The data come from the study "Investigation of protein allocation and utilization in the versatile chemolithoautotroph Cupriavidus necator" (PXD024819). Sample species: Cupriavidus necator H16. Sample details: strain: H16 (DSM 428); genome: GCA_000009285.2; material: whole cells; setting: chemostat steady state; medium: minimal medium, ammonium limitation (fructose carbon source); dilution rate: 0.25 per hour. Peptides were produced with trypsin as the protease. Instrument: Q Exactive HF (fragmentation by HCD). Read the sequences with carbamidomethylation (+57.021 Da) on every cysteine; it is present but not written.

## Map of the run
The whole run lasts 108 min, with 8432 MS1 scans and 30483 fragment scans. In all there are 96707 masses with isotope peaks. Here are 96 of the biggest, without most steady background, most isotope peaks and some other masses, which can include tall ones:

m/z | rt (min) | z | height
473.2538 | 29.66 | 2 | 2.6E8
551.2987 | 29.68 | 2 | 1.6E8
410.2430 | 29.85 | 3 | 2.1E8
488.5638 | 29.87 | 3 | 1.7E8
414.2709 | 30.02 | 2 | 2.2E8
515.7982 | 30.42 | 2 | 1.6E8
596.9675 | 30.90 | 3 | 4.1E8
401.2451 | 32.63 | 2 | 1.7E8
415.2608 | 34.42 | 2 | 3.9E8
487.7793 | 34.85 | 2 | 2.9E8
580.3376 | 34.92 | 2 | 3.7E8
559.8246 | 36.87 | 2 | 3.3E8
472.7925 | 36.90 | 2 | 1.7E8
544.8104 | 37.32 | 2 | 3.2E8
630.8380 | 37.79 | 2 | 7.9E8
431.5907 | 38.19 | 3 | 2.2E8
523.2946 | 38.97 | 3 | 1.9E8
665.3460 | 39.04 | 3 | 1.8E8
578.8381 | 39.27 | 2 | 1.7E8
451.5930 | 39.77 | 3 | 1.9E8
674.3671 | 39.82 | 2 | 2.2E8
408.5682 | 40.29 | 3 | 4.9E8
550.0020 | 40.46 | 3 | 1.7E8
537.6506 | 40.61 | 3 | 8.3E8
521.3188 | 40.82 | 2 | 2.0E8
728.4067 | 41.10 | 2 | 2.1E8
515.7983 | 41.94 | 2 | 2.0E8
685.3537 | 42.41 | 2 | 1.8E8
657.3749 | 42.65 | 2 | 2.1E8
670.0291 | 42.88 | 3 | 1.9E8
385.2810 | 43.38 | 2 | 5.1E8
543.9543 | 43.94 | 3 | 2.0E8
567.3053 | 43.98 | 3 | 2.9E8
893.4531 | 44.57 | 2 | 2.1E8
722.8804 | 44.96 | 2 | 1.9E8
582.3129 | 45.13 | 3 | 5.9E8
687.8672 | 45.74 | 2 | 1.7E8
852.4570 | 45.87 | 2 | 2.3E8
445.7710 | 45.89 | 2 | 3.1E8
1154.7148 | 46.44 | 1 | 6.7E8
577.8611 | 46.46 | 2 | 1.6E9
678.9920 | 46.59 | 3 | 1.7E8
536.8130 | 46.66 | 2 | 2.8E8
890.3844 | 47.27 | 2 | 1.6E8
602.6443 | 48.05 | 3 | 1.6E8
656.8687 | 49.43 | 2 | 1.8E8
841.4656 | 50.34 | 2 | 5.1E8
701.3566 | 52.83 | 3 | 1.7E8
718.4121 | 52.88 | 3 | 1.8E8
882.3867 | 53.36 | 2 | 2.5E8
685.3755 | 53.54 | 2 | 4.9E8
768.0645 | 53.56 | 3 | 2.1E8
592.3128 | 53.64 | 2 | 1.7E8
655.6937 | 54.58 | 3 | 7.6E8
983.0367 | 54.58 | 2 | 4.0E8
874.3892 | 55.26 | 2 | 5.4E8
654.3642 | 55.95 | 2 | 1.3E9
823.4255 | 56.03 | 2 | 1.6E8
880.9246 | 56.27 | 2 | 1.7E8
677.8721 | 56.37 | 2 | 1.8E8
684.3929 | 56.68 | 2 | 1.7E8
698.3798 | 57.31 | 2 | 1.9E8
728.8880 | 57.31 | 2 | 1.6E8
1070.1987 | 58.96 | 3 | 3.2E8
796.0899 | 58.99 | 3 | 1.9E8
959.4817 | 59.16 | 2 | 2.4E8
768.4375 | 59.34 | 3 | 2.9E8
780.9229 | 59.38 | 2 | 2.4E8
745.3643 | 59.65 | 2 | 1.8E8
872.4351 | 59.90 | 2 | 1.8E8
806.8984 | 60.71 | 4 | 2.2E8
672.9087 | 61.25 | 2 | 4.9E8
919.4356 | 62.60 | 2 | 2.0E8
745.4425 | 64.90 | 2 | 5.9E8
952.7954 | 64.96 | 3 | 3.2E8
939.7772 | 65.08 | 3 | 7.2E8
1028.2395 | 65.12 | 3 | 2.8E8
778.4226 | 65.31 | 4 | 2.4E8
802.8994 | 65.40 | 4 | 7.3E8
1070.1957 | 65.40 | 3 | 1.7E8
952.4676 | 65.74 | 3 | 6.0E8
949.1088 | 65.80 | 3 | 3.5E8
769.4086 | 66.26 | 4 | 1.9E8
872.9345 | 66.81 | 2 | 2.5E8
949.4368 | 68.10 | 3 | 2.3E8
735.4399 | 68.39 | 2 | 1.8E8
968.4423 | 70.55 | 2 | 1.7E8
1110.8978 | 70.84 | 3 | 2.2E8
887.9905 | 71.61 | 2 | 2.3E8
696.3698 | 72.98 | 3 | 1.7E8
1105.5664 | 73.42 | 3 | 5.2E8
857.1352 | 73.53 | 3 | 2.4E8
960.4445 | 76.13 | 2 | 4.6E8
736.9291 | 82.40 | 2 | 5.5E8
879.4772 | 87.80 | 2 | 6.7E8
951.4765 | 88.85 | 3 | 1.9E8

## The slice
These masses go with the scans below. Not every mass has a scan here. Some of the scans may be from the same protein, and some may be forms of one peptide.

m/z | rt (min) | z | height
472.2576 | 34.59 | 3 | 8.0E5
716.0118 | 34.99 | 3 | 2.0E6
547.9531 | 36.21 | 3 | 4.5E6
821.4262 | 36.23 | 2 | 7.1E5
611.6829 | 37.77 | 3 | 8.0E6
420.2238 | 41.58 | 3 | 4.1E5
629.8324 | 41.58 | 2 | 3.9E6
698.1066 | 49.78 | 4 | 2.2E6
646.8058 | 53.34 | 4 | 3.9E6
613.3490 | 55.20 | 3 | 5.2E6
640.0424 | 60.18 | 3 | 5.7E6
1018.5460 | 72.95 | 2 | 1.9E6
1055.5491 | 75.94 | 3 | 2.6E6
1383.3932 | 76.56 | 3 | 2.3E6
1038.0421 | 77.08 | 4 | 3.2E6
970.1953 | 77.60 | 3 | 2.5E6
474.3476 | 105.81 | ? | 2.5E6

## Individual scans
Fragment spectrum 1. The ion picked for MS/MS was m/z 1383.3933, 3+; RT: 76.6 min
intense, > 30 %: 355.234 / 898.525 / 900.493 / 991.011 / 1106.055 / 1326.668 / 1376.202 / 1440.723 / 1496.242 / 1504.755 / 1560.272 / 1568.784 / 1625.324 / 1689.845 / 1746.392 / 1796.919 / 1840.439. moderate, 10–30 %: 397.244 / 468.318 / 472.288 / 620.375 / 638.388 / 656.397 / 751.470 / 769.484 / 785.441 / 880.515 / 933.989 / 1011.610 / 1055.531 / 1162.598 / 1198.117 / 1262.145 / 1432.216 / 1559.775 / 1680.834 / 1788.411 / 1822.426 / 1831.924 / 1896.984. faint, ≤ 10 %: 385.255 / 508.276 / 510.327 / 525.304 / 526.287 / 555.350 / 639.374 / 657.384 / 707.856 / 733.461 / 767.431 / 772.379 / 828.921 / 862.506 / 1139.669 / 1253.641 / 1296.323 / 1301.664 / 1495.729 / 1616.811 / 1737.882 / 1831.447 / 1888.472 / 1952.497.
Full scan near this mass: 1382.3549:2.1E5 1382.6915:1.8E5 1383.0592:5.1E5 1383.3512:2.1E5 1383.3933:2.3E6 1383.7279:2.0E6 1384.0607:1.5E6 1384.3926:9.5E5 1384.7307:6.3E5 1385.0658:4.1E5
Interpretation: LLQLSTLELQQEVEQALTENPLLERENDWIESPLR at M+1 (very strong, 99%)
Annotated peaks: 355.23 b3 | 385.26 y3 | 468.32 b4 | 472.29 y4 | 555.35 b5 | 638.39 b6-H2O | 639.37 b6-NH3 | 656.40 b6 | 707.86 y11++ | 751.47 b7-H2O | 769.48 b7 | 772.38 y12++ | 828.92 y13++ | 880.52 b8-H2O | 898.53 b8 | 900.49 y7 | 933.99 y15++ | 991.01 y16++ | 1011.61 b9 | 1055.53 y17++ | 1106.06 y18++ | 1139.67 b10 | 1162.60 y19++ | 1198.12 y20++ | 1253.64 y21-NH3++ | 1262.15 y21++ | 1326.67 y22++ | 1376.20 y23++ | 1432.22 y24-NH3++ | 1440.72 y24++ | 1496.24 y25-NH3++ | 1504.76 y25++ | 1559.78 y26-H2O++ | 1560.27 y26-NH3++ | 1568.78 y26++ | 1616.81 y27-NH3++ | 1625.32 y27++ | 1680.83 y28-H2O++ | 1689.85 y28++ | 1737.88 y29-NH3++ | 1746.39 y29++ | 1788.41 y30-NH3++ | 1796.92 y30++ | 1831.92 y31-NH3++ | 1840.44 y31++ | 1888.47 y32-NH3++ | 1896.98 y32++ | 1952.50 y33-NH3++

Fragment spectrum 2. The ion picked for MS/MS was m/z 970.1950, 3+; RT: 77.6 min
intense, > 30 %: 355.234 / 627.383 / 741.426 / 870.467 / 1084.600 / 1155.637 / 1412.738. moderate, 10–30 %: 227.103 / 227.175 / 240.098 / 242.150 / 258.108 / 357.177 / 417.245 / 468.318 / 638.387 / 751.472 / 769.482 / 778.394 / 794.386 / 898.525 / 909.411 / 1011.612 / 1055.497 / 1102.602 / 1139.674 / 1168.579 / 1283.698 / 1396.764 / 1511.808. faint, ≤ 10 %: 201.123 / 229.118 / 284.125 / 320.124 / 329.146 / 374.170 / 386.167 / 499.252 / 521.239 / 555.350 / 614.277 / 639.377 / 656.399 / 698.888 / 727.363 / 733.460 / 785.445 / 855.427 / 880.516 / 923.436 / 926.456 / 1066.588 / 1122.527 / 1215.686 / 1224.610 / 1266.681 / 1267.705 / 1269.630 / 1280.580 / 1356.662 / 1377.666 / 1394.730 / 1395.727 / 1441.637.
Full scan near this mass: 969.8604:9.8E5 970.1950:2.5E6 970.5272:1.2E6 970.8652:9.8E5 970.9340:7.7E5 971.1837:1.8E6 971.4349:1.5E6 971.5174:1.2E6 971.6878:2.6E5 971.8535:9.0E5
Interpretation: LLQLSTLELQQEVEQALTENPLLER at M+1 (very strong, 99%)
Annotated peaks: 201.12 internal-LS | 227.18 b2 | 229.12 internal-EV | 240.10 internal-QE-H2O | 242.15 internal-LQ | 258.11 internal-QE | 329.15 internal-EQA | 355.23 b3 | 357.18 internal-QEV | 386.17 internal-QQE | 417.25 y3 | 468.32 b4 | 499.25 internal-ELQQ | 555.35 b5 | 627.38 y5 | 638.39 b6-H2O | 639.38 b6-NH3 | 656.40 b6 | 741.43 y6 | 751.47 b7-H2O | 769.48 b7 | 870.47 y7 | 880.52 b8-H2O | 898.53 b8 | 1011.61 b9 | 1066.59 y9-H2O | 1084.60 y9 | 1139.67 b10 | 1155.64 y10 | 1283.70 y11 | 1394.73 y12-H2O | 1395.73 y12-H2O isotope | 1396.76 b12 | 1412.74 y12 | 1511.81 y13

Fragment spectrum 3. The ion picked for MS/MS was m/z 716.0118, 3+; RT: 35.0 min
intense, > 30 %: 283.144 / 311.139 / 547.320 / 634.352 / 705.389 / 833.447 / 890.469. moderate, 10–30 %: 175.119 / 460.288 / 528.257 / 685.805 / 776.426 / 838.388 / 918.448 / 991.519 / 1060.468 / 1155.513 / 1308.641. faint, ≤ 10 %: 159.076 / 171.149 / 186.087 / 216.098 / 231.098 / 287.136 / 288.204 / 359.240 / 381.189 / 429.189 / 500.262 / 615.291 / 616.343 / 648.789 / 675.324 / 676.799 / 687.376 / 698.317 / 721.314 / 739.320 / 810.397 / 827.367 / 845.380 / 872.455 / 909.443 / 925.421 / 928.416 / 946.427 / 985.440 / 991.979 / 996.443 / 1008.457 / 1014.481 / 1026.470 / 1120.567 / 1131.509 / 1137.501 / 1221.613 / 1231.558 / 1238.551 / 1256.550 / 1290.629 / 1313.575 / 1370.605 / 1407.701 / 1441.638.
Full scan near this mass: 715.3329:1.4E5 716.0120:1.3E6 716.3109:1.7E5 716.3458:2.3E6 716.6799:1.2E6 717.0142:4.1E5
Interpretation: YFFGSHVSTETGGAASSTAIR (very strong, 99%)
Annotated peaks: 159.08 internal-TG | 175.12 y1 | 186.09 internal-GGA | 216.10 internal-TGG | 231.10 internal-TE | 283.14 a2 | 287.14 internal-TGGA | 288.20 y2 | 311.14 b2 | 359.24 y3 | 381.19 internal-GSHV | 429.19 internal-FGSH | 460.29 y4 | 547.32 y5 | 616.34 y6-H2O | 634.35 y6 | 676.80 b13-H2O++ | 685.81 b13++ | 687.38 y7-H2O | 705.39 y7 | 739.32 b6 | 776.43 y8 | 810.40 a7 | 833.45 y9 | 838.39 b7 | 872.46 y10-H2O | 890.47 y10 | 909.44 y19-H2O++ | 918.45 y19++ | 925.42 b8 | 991.52 y11 | 991.98 y20++ | 1008.46 b9-H2O | 1026.47 b9 | 1120.57 y12 | 1137.50 b10-H2O | 1155.51 b10 | 1221.61 y13 | 1238.55 b11-H2O | 1256.55 b11 | 1290.63 y14-H2O | 1308.64 y14 | 1313.58 b12 | 1370.61 b13 | 1407.70 y15 | 1441.64 b14

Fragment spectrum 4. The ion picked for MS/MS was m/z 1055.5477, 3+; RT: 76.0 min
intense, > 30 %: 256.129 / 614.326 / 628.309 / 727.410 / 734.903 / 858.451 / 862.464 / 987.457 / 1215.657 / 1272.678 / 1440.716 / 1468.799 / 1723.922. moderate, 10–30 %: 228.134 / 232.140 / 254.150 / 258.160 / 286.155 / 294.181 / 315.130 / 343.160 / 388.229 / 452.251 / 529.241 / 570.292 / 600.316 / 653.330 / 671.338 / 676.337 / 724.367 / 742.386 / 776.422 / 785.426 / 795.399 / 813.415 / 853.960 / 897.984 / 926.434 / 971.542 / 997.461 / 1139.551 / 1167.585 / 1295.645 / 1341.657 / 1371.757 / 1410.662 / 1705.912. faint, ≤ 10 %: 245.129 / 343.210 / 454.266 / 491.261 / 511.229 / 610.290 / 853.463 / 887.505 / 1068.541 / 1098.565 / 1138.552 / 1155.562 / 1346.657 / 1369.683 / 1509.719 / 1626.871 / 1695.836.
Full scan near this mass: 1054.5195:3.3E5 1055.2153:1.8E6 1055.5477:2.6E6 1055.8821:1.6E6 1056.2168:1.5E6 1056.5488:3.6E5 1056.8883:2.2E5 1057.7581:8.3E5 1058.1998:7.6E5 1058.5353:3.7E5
Interpretation: WVGADVPDFPLTAAPGTPVGPFIMLPEGVGR at M+1 (very strong, 99%)
Annotated peaks: 228.13 internal-VGA | 232.14 y2 | 245.13 internal-FP | 254.15 internal-PVG | 256.13 internal-PGT | 258.16 a2 | 286.16 b2 | 343.16 internal-VGAD | 388.23 y4 | 452.25 internal-PGTPV | 454.27 internal-PLTAA | 511.23 b5-H2O | 529.24 b5 | 570.29 internal-PDFPL | 600.32 a6 | 614.33 y6 | 628.31 b6 | 671.34 internal-PDFPLT | 727.41 y7 | 734.90 y14++ | 776.42 y15-H2O++ | 785.43 y15++ | 853.46 y17-H2O++ | 853.96 y17-H2O++ isotope | 858.45 y8 | 862.46 y17++ | 897.98 y18++ | 971.54 y9 | 987.46 b9 | 1215.66 y11 | 1272.68 y12 | 1369.68 b13 | 1371.76 y13 | 1440.72 b14 | 1468.80 y14 | 1626.87 y16 | 1695.84 b17 | 1705.91 y17-H2O | 1723.92 y17

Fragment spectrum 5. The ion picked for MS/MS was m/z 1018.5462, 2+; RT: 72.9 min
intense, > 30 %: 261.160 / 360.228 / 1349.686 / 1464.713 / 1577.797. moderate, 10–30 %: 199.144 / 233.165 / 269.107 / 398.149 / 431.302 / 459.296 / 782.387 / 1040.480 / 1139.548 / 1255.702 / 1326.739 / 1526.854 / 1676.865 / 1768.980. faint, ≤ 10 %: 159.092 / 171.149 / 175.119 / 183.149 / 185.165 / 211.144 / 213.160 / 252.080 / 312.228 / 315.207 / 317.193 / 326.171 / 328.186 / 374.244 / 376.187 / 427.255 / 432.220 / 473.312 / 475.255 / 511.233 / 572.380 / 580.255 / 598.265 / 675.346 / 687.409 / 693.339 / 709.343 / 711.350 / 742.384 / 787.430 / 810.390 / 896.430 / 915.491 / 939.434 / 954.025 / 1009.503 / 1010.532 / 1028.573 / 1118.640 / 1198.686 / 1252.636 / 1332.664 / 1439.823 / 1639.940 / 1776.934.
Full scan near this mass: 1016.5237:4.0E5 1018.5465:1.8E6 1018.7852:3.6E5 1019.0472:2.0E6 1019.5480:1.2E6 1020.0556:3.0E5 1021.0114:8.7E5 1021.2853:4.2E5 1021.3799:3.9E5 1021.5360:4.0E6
Interpretation: FLVVIDPLVTETSNFWR (very strong, 99%)
Annotated peaks: 159.09 imm(W) | 171.15 internal-VV-CO | 175.12 y1 | 183.15 internal-PL-CO | 185.17 internal-LV-CO | 199.14 internal-VV | 211.14 internal-PL | 213.16 internal-LV | 233.17 a2 | 261.16 b2 | 312.23 internal-LVV | 326.17 internal-IDP | 328.19 internal-VID | 360.23 b3 | 427.26 internal-VVID | 431.30 a4 | 459.30 b4 | 572.38 b5 | 675.35 y11++ | 687.41 b6 | 709.34 y5 | 810.39 y6 | 939.43 y7 | 1040.48 y8 | 1139.55 y9 | 1252.64 y10 | 1332.66 y11-NH3 | 1349.69 y11 | 1464.71 y12 | 1577.80 y13 | 1676.87 y14

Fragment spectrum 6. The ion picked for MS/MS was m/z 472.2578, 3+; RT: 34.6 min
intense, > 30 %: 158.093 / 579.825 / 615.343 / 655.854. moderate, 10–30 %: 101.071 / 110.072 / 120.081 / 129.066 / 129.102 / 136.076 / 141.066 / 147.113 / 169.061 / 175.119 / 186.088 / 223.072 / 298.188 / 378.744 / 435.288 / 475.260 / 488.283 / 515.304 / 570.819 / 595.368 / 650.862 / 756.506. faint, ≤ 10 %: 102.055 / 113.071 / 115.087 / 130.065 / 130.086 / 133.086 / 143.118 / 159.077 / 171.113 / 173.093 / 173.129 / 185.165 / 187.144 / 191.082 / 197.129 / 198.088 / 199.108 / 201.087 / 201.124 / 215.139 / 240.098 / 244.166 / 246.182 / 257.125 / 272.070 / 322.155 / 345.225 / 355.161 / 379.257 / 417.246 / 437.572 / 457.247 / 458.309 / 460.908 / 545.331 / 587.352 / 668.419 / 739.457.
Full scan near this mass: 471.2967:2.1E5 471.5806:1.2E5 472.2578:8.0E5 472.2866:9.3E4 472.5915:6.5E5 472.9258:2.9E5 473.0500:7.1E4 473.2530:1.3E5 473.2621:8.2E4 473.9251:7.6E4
Interpretation: NAAECLALQLRR (very strong, 99%)
Annotated peaks: 101.07 imm(Q) | 102.06 imm(E) | 158.09 a2 | 169.06 b2-NH3 | 173.09 internal-AE-CO | 175.12 y1 | 186.09 b2 | 201.09 internal-AE | 240.10 b3-NH3 | 257.13 b3 | 378.74 y6++ | 435.29 y7++ | 515.30 y8++ | 570.82 y9-H2O++ | 579.83 y9++ | 615.34 y10++ | 650.86 y11++ | 668.42 y5-NH3 | 739.46 y6-NH3
Probable co-eluting peptide: M[+15.9949]ILTPEQVAAAQK (3+, m/z 472.59): 147.11 y1 | 417.25 y4 | 475.26 b4 | 488.28 y5 | 587.35 y6

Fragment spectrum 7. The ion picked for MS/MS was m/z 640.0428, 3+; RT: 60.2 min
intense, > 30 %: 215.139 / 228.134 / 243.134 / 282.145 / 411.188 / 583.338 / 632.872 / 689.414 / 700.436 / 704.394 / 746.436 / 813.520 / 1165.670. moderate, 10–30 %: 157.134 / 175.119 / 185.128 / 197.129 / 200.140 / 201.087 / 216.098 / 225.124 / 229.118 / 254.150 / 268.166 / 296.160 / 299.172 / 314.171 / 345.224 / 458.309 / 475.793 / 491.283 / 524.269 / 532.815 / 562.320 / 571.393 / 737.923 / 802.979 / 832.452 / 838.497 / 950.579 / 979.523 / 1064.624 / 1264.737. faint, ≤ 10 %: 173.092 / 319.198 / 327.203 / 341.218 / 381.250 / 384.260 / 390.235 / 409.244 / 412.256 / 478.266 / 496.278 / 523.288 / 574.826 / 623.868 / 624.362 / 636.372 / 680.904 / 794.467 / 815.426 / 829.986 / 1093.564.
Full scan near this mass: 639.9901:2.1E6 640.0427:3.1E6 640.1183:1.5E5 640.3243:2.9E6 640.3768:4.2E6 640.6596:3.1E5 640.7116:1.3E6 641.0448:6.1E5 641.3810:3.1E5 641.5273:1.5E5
Interpretation: ELALNIVTNHLELLAVR (very strong, 99%)
Annotated peaks: 157.13 internal-LA-CO | 175.12 y1 | 185.13 internal-LA | 200.14 internal-LN-CO | 215.14 a2 | 216.10 internal-TN | 225.12 b2-H2O | 228.13 internal-LN | 243.13 b2 | 296.16 b3-H2O | 299.17 internal-ALN | 314.17 b3 | 327.20 internal-NIV | 341.22 internal-LNI | 345.22 y3 | 409.24 b4-H2O | 412.26 internal-LALN | 458.31 y4 | 475.79 y8++ | 523.29 b5-H2O | 524.27 b5-NH3 | 532.82 y9++ | 571.39 y5 | 574.83 y10-NH3++ | 583.34 y10++ | 623.87 y11-H2O++ | 624.36 y11-NH3++ | 632.87 y11++ | 636.37 b6-H2O | 680.90 y12-NH3++ | 689.41 y12++ | 700.44 y6 | 737.92 y13-NH3++ | 746.44 y13++ | 794.47 y14-NH3++ | 802.98 y14++ | 813.52 y7 | 829.99 y15-NH3++ | 838.50 y15++ | 950.58 y8 | 1064.62 y9 | 1165.67 y10 | 1264.74 y11

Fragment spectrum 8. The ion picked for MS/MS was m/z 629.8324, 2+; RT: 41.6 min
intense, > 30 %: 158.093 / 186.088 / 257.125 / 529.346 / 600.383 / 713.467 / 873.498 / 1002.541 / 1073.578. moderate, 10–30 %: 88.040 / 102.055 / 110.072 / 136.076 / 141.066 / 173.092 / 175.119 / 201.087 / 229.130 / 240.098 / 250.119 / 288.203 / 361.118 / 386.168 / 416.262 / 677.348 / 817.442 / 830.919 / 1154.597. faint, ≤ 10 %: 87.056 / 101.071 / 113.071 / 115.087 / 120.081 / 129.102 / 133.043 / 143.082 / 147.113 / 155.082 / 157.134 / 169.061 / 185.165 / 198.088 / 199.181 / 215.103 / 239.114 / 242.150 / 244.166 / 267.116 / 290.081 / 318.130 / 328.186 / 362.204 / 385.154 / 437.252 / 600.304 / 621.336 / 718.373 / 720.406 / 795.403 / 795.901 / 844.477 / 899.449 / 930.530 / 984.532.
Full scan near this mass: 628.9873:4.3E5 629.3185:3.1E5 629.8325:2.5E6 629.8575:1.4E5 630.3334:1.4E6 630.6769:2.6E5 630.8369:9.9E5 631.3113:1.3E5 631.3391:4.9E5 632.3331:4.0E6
Compared with scan 6, the neutral mass is about 156.10 Da lighter. The peaks in common include scan 6's b2, b3 and y1. Shifted by that mass, divided by the ion's charge: scan 6's y8++ to 437.25 (y7++ here).
Interpretation: NAAECLALQLR (very strong, 99%)
Annotated peaks: 87.06 a1 | 101.07 imm(Q) | 102.06 imm(E) | 115.09 internal-AA-CO | 133.04 imm(C(cam)) | 143.08 internal-AA | 158.09 a2 | 169.06 b2-NH3 | 173.09 internal-AE-CO | 175.12 y1 | 186.09 b2 | 201.09 internal-AE | 229.13 a3 | 239.11 b3-H2O | 240.10 b3-NH3 | 242.15 internal-LQ | 257.13 b3 | 288.20 y2 | 290.08 internal-EC | 361.12 internal-AEC | 386.17 b4 | 416.26 y3 | 437.25 y7++ | 529.35 y4 | 600.38 y5 | 713.47 y6 | 873.50 y7 | 984.53 y8-H2O | 1002.54 y8 | 1073.58 y9

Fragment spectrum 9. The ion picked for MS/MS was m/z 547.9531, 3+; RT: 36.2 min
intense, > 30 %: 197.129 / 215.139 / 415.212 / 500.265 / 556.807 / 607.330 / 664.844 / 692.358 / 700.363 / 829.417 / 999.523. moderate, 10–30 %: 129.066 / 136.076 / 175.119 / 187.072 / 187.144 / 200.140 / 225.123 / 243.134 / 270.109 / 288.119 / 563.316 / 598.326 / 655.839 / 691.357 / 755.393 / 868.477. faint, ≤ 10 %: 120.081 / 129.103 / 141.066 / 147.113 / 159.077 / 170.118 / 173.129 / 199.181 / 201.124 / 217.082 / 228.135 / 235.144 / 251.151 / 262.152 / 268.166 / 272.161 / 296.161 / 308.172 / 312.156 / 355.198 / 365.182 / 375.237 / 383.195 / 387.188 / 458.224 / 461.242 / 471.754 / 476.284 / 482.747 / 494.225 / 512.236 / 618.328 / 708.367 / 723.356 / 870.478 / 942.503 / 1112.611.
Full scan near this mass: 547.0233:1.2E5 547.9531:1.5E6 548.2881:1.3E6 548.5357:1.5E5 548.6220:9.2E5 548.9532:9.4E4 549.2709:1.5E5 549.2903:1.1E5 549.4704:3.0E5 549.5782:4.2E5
Interpretation: EIADTLGLHESTISR (very strong, 99%)
Annotated peaks: 159.08 internal-AD-CO | 173.13 internal-IS-CO | 175.12 y1 | 187.07 internal-AD | 201.12 internal-IS | 215.14 a2 | 217.08 internal-DT | 225.12 b2-H2O | 243.13 b2 | 251.15 internal-LH | 262.15 y2 | 270.11 internal-ADT-H2O | 272.16 internal-TLG | 288.12 internal-ADT | 296.16 b3-H2O | 308.17 internal-GLH | 375.24 y3 | 387.19 internal-DTLG | 415.21 y7++ | 471.75 y8++ | 476.28 y4 | 500.27 y9++ | 512.24 b5-H2O | 556.81 y10++ | 563.32 y5 | 598.33 y11-H2O++ | 607.33 y11++ | 655.84 y12-H2O++ | 664.84 y12++ | 691.36 y13-H2O++ | 692.36 y6 | 829.42 y7 | 942.50 y8 | 999.52 y9 | 1112.61 y10

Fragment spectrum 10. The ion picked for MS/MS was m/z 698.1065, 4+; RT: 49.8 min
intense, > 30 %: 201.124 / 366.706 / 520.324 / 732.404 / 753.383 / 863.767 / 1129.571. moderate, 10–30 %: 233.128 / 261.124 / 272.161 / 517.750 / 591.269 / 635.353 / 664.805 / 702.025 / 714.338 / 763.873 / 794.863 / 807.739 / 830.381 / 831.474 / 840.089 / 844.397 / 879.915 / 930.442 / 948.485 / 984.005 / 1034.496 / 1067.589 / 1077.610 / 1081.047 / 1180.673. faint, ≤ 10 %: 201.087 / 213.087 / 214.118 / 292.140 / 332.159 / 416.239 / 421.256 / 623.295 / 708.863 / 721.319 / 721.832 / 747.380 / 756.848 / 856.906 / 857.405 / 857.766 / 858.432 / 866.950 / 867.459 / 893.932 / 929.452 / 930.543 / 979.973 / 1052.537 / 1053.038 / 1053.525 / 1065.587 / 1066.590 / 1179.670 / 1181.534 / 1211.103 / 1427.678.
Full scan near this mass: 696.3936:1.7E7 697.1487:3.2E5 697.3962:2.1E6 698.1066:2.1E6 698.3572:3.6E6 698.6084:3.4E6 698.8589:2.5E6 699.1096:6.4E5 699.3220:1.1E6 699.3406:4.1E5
Interpretation: SLAPYPGHAYSRPEADFVVPDVFVR (very strong, 99%)
Annotated peaks: 201.09 internal-EA | 201.12 b2 | 213.09 internal-PD | 233.13 internal-PY-CO | 261.12 internal-PY | 272.16 b3 | 292.14 internal-PGH | 332.16 internal-APY | 366.71 y6++ | 416.24 y7++ | 421.26 y3 | 520.32 y4 | 623.30 internal-PYPGHA | 635.35 y5 | 702.03 y18+++ | 732.40 y6 | 753.38 y20+++ | 763.87 b14++ | 807.74 y21+++ | 831.47 y7 | 840.09 y22+++ | 856.91 b16++ | 857.41 b16++ isotope | 863.77 y23+++ | 866.95 y15++ | 867.46 y15++ isotope | 930.44 b17++ | 930.54 y8 | 948.49 y16++ | 979.97 b18++ | 984.01 y17++ | 1052.54 y18++ | 1053.04 y18++ isotope | 1077.61 y9 | 1081.05 y19++ | 1129.57 y20++ | 1211.10 y21++

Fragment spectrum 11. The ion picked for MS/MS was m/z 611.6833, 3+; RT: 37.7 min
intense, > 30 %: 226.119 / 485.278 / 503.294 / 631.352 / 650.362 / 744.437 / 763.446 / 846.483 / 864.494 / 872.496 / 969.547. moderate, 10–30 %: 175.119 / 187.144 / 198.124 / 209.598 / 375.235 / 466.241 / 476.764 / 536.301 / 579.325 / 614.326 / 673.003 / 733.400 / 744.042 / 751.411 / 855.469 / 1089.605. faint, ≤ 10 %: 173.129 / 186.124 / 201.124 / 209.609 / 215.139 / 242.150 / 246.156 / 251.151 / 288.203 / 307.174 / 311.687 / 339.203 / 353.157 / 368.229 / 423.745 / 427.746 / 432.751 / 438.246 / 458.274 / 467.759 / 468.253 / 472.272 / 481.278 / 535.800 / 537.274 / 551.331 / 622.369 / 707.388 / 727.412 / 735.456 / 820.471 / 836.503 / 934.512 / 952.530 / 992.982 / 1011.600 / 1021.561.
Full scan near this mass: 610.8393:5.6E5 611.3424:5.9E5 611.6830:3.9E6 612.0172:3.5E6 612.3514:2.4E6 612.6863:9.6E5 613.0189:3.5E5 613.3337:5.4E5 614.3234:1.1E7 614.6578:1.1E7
Interpretation: LSQHLALTPQLQQSIR (very strong, 99%)
Annotated peaks: 173.13 a2 | 175.12 y1 | 187.14 internal-LT-CO | 198.12 internal-PQ-CO | 201.12 b2 | 215.14 internal-LT | 226.12 internal-PQ | 242.15 internal-QL | 251.15 internal-HL | 288.20 y2 | 307.17 y5-H2O++ | 339.20 internal-PQL | 353.16 internal-SQH | 375.24 y3 | 423.75 b8-H2O++ | 427.75 y7-H2O++ | 432.75 b8++ | 438.25 a4 | 466.24 b4 | 472.27 b9-H2O++ | 476.76 y8-NH3++ | 481.28 b9++ | 485.28 y8++ | 503.29 y4 | 535.80 y9++ | 536.30 b10-H2O++ | 551.33 a5 | 579.33 b5 | 614.33 y5-NH3 | 622.37 a6 | 631.35 y5 | 650.36 b6 | 727.41 y6-NH3 | 735.46 a7 | 744.44 y6 | 763.45 b7 | 836.50 a8 | 846.48 b8-H2O | 855.47 y7-NH3 | 864.49 b8 | 872.50 y7 | 952.53 y8-NH3 | 969.55 y8 | 1089.61 b10

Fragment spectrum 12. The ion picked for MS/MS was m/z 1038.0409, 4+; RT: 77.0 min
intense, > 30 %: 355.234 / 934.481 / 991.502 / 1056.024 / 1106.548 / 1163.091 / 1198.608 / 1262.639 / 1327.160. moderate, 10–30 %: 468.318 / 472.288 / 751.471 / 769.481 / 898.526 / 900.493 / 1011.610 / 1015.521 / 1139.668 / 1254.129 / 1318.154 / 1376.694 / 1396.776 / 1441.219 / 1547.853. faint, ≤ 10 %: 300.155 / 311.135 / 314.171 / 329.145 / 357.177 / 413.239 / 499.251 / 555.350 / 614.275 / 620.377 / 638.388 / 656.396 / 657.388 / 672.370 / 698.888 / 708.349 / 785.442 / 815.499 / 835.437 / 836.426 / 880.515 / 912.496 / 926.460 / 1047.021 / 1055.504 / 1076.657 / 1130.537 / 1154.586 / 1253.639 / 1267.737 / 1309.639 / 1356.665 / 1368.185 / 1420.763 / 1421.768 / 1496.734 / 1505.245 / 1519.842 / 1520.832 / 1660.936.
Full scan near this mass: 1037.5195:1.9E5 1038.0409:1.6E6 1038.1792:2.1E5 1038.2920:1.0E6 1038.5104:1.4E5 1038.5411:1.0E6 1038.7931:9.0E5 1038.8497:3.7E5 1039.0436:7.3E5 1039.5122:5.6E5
Interpretation: LLQLSTLELQQEVEQALTENPLLEREN[+0.9840]DWIESPLR at M+1 (strong, 90%)
Annotated peaks: 311.14 internal-EQA-H2O | 329.15 internal-EQA | 355.23 b3 | 357.18 internal-QEV | 468.32 b4 | 472.29 y4 | 499.25 internal-ELQQ | 555.35 b5 | 638.39 b6-H2O | 656.40 b6 | 708.35 y11++ | 751.47 b7-H2O | 769.48 b7 | 880.52 b8-H2O | 898.53 b8 | 900.49 y7 | 934.48 y15++ | 991.50 y16++ | 1011.61 b9 | 1015.52 y8 | 1047.02 y17-H2O++ | 1056.02 y17++ | 1106.55 y18++ | 1130.54 y9 | 1139.67 b10 | 1154.59 y19-NH3++ | 1163.09 y19++ | 1198.61 y20++ | 1253.64 y21-H2O++ | 1254.13 y21-NH3++ | 1262.64 y21++ | 1267.74 b11 | 1318.15 y22-H2O++ | 1327.16 y22++ | 1368.19 y23-NH3++ | 1376.69 y23++ | 1396.78 b12 | 1441.22 y24++ | 1496.73 y25-NH3++ | 1505.25 y25++

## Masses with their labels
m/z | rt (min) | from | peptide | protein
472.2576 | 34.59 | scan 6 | NAAECLALQLRR | rpoN
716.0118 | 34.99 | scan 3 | YFFGSHVSTETGGAASSTAIR | rpoN
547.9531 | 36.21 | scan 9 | EIADTLGLHESTISR | rpoN
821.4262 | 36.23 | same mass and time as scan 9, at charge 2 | EIADTLGLHESTISR | rpoN
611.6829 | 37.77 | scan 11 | LSQHLALTPQLQQSIR | rpoN
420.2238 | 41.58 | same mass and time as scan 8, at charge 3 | NAAECLALQLR | rpoN
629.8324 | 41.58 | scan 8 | NAAECLALQLR | rpoN
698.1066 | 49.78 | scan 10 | SLAPYPGHAYSRPEADFVVPDVFVR | rpoN
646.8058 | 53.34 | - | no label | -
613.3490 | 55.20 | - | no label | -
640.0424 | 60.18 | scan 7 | ELALNIVTNHLELLAVR | rpoN
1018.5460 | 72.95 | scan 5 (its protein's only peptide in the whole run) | FLVVIDPLVTETSNFWR | fdoG (rests on one peptide)
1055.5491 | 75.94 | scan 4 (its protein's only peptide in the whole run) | WVGADVPDFPLTAAPGTPVGPFIMLPEGVGR at M+1 | fdoG (rests on one peptide)
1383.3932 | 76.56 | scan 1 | LLQLSTLELQQEVEQALTENPLLERENDWIESPLR at M+1 | rpoN
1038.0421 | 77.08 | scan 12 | LLQLSTLELQQEVEQALTENPLLEREN[+0.9840]DWIESPLR at M+1 | rpoN
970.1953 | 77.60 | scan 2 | LLQLSTLELQQEVEQALTENPLLER at M+1 | rpoN
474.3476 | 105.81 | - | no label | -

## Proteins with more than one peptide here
- Scans 1, 2, 3, 6, 7, 8, 9, 10, 11 and 12: 9 peptides of RNA polymerase sigma-54 factor (rpoN, P28615). These scans cover residues 9-59, 213-224, 231-247, 272-296, 386-400 and 418-438 of its 493 residues.
- Scans 4 and 5: 2 peptides of Formate dehydrogenase alpha subunit (fdoG, Q0K184). These scans cover residues 584-600 and 813-843 of its 1029 residues.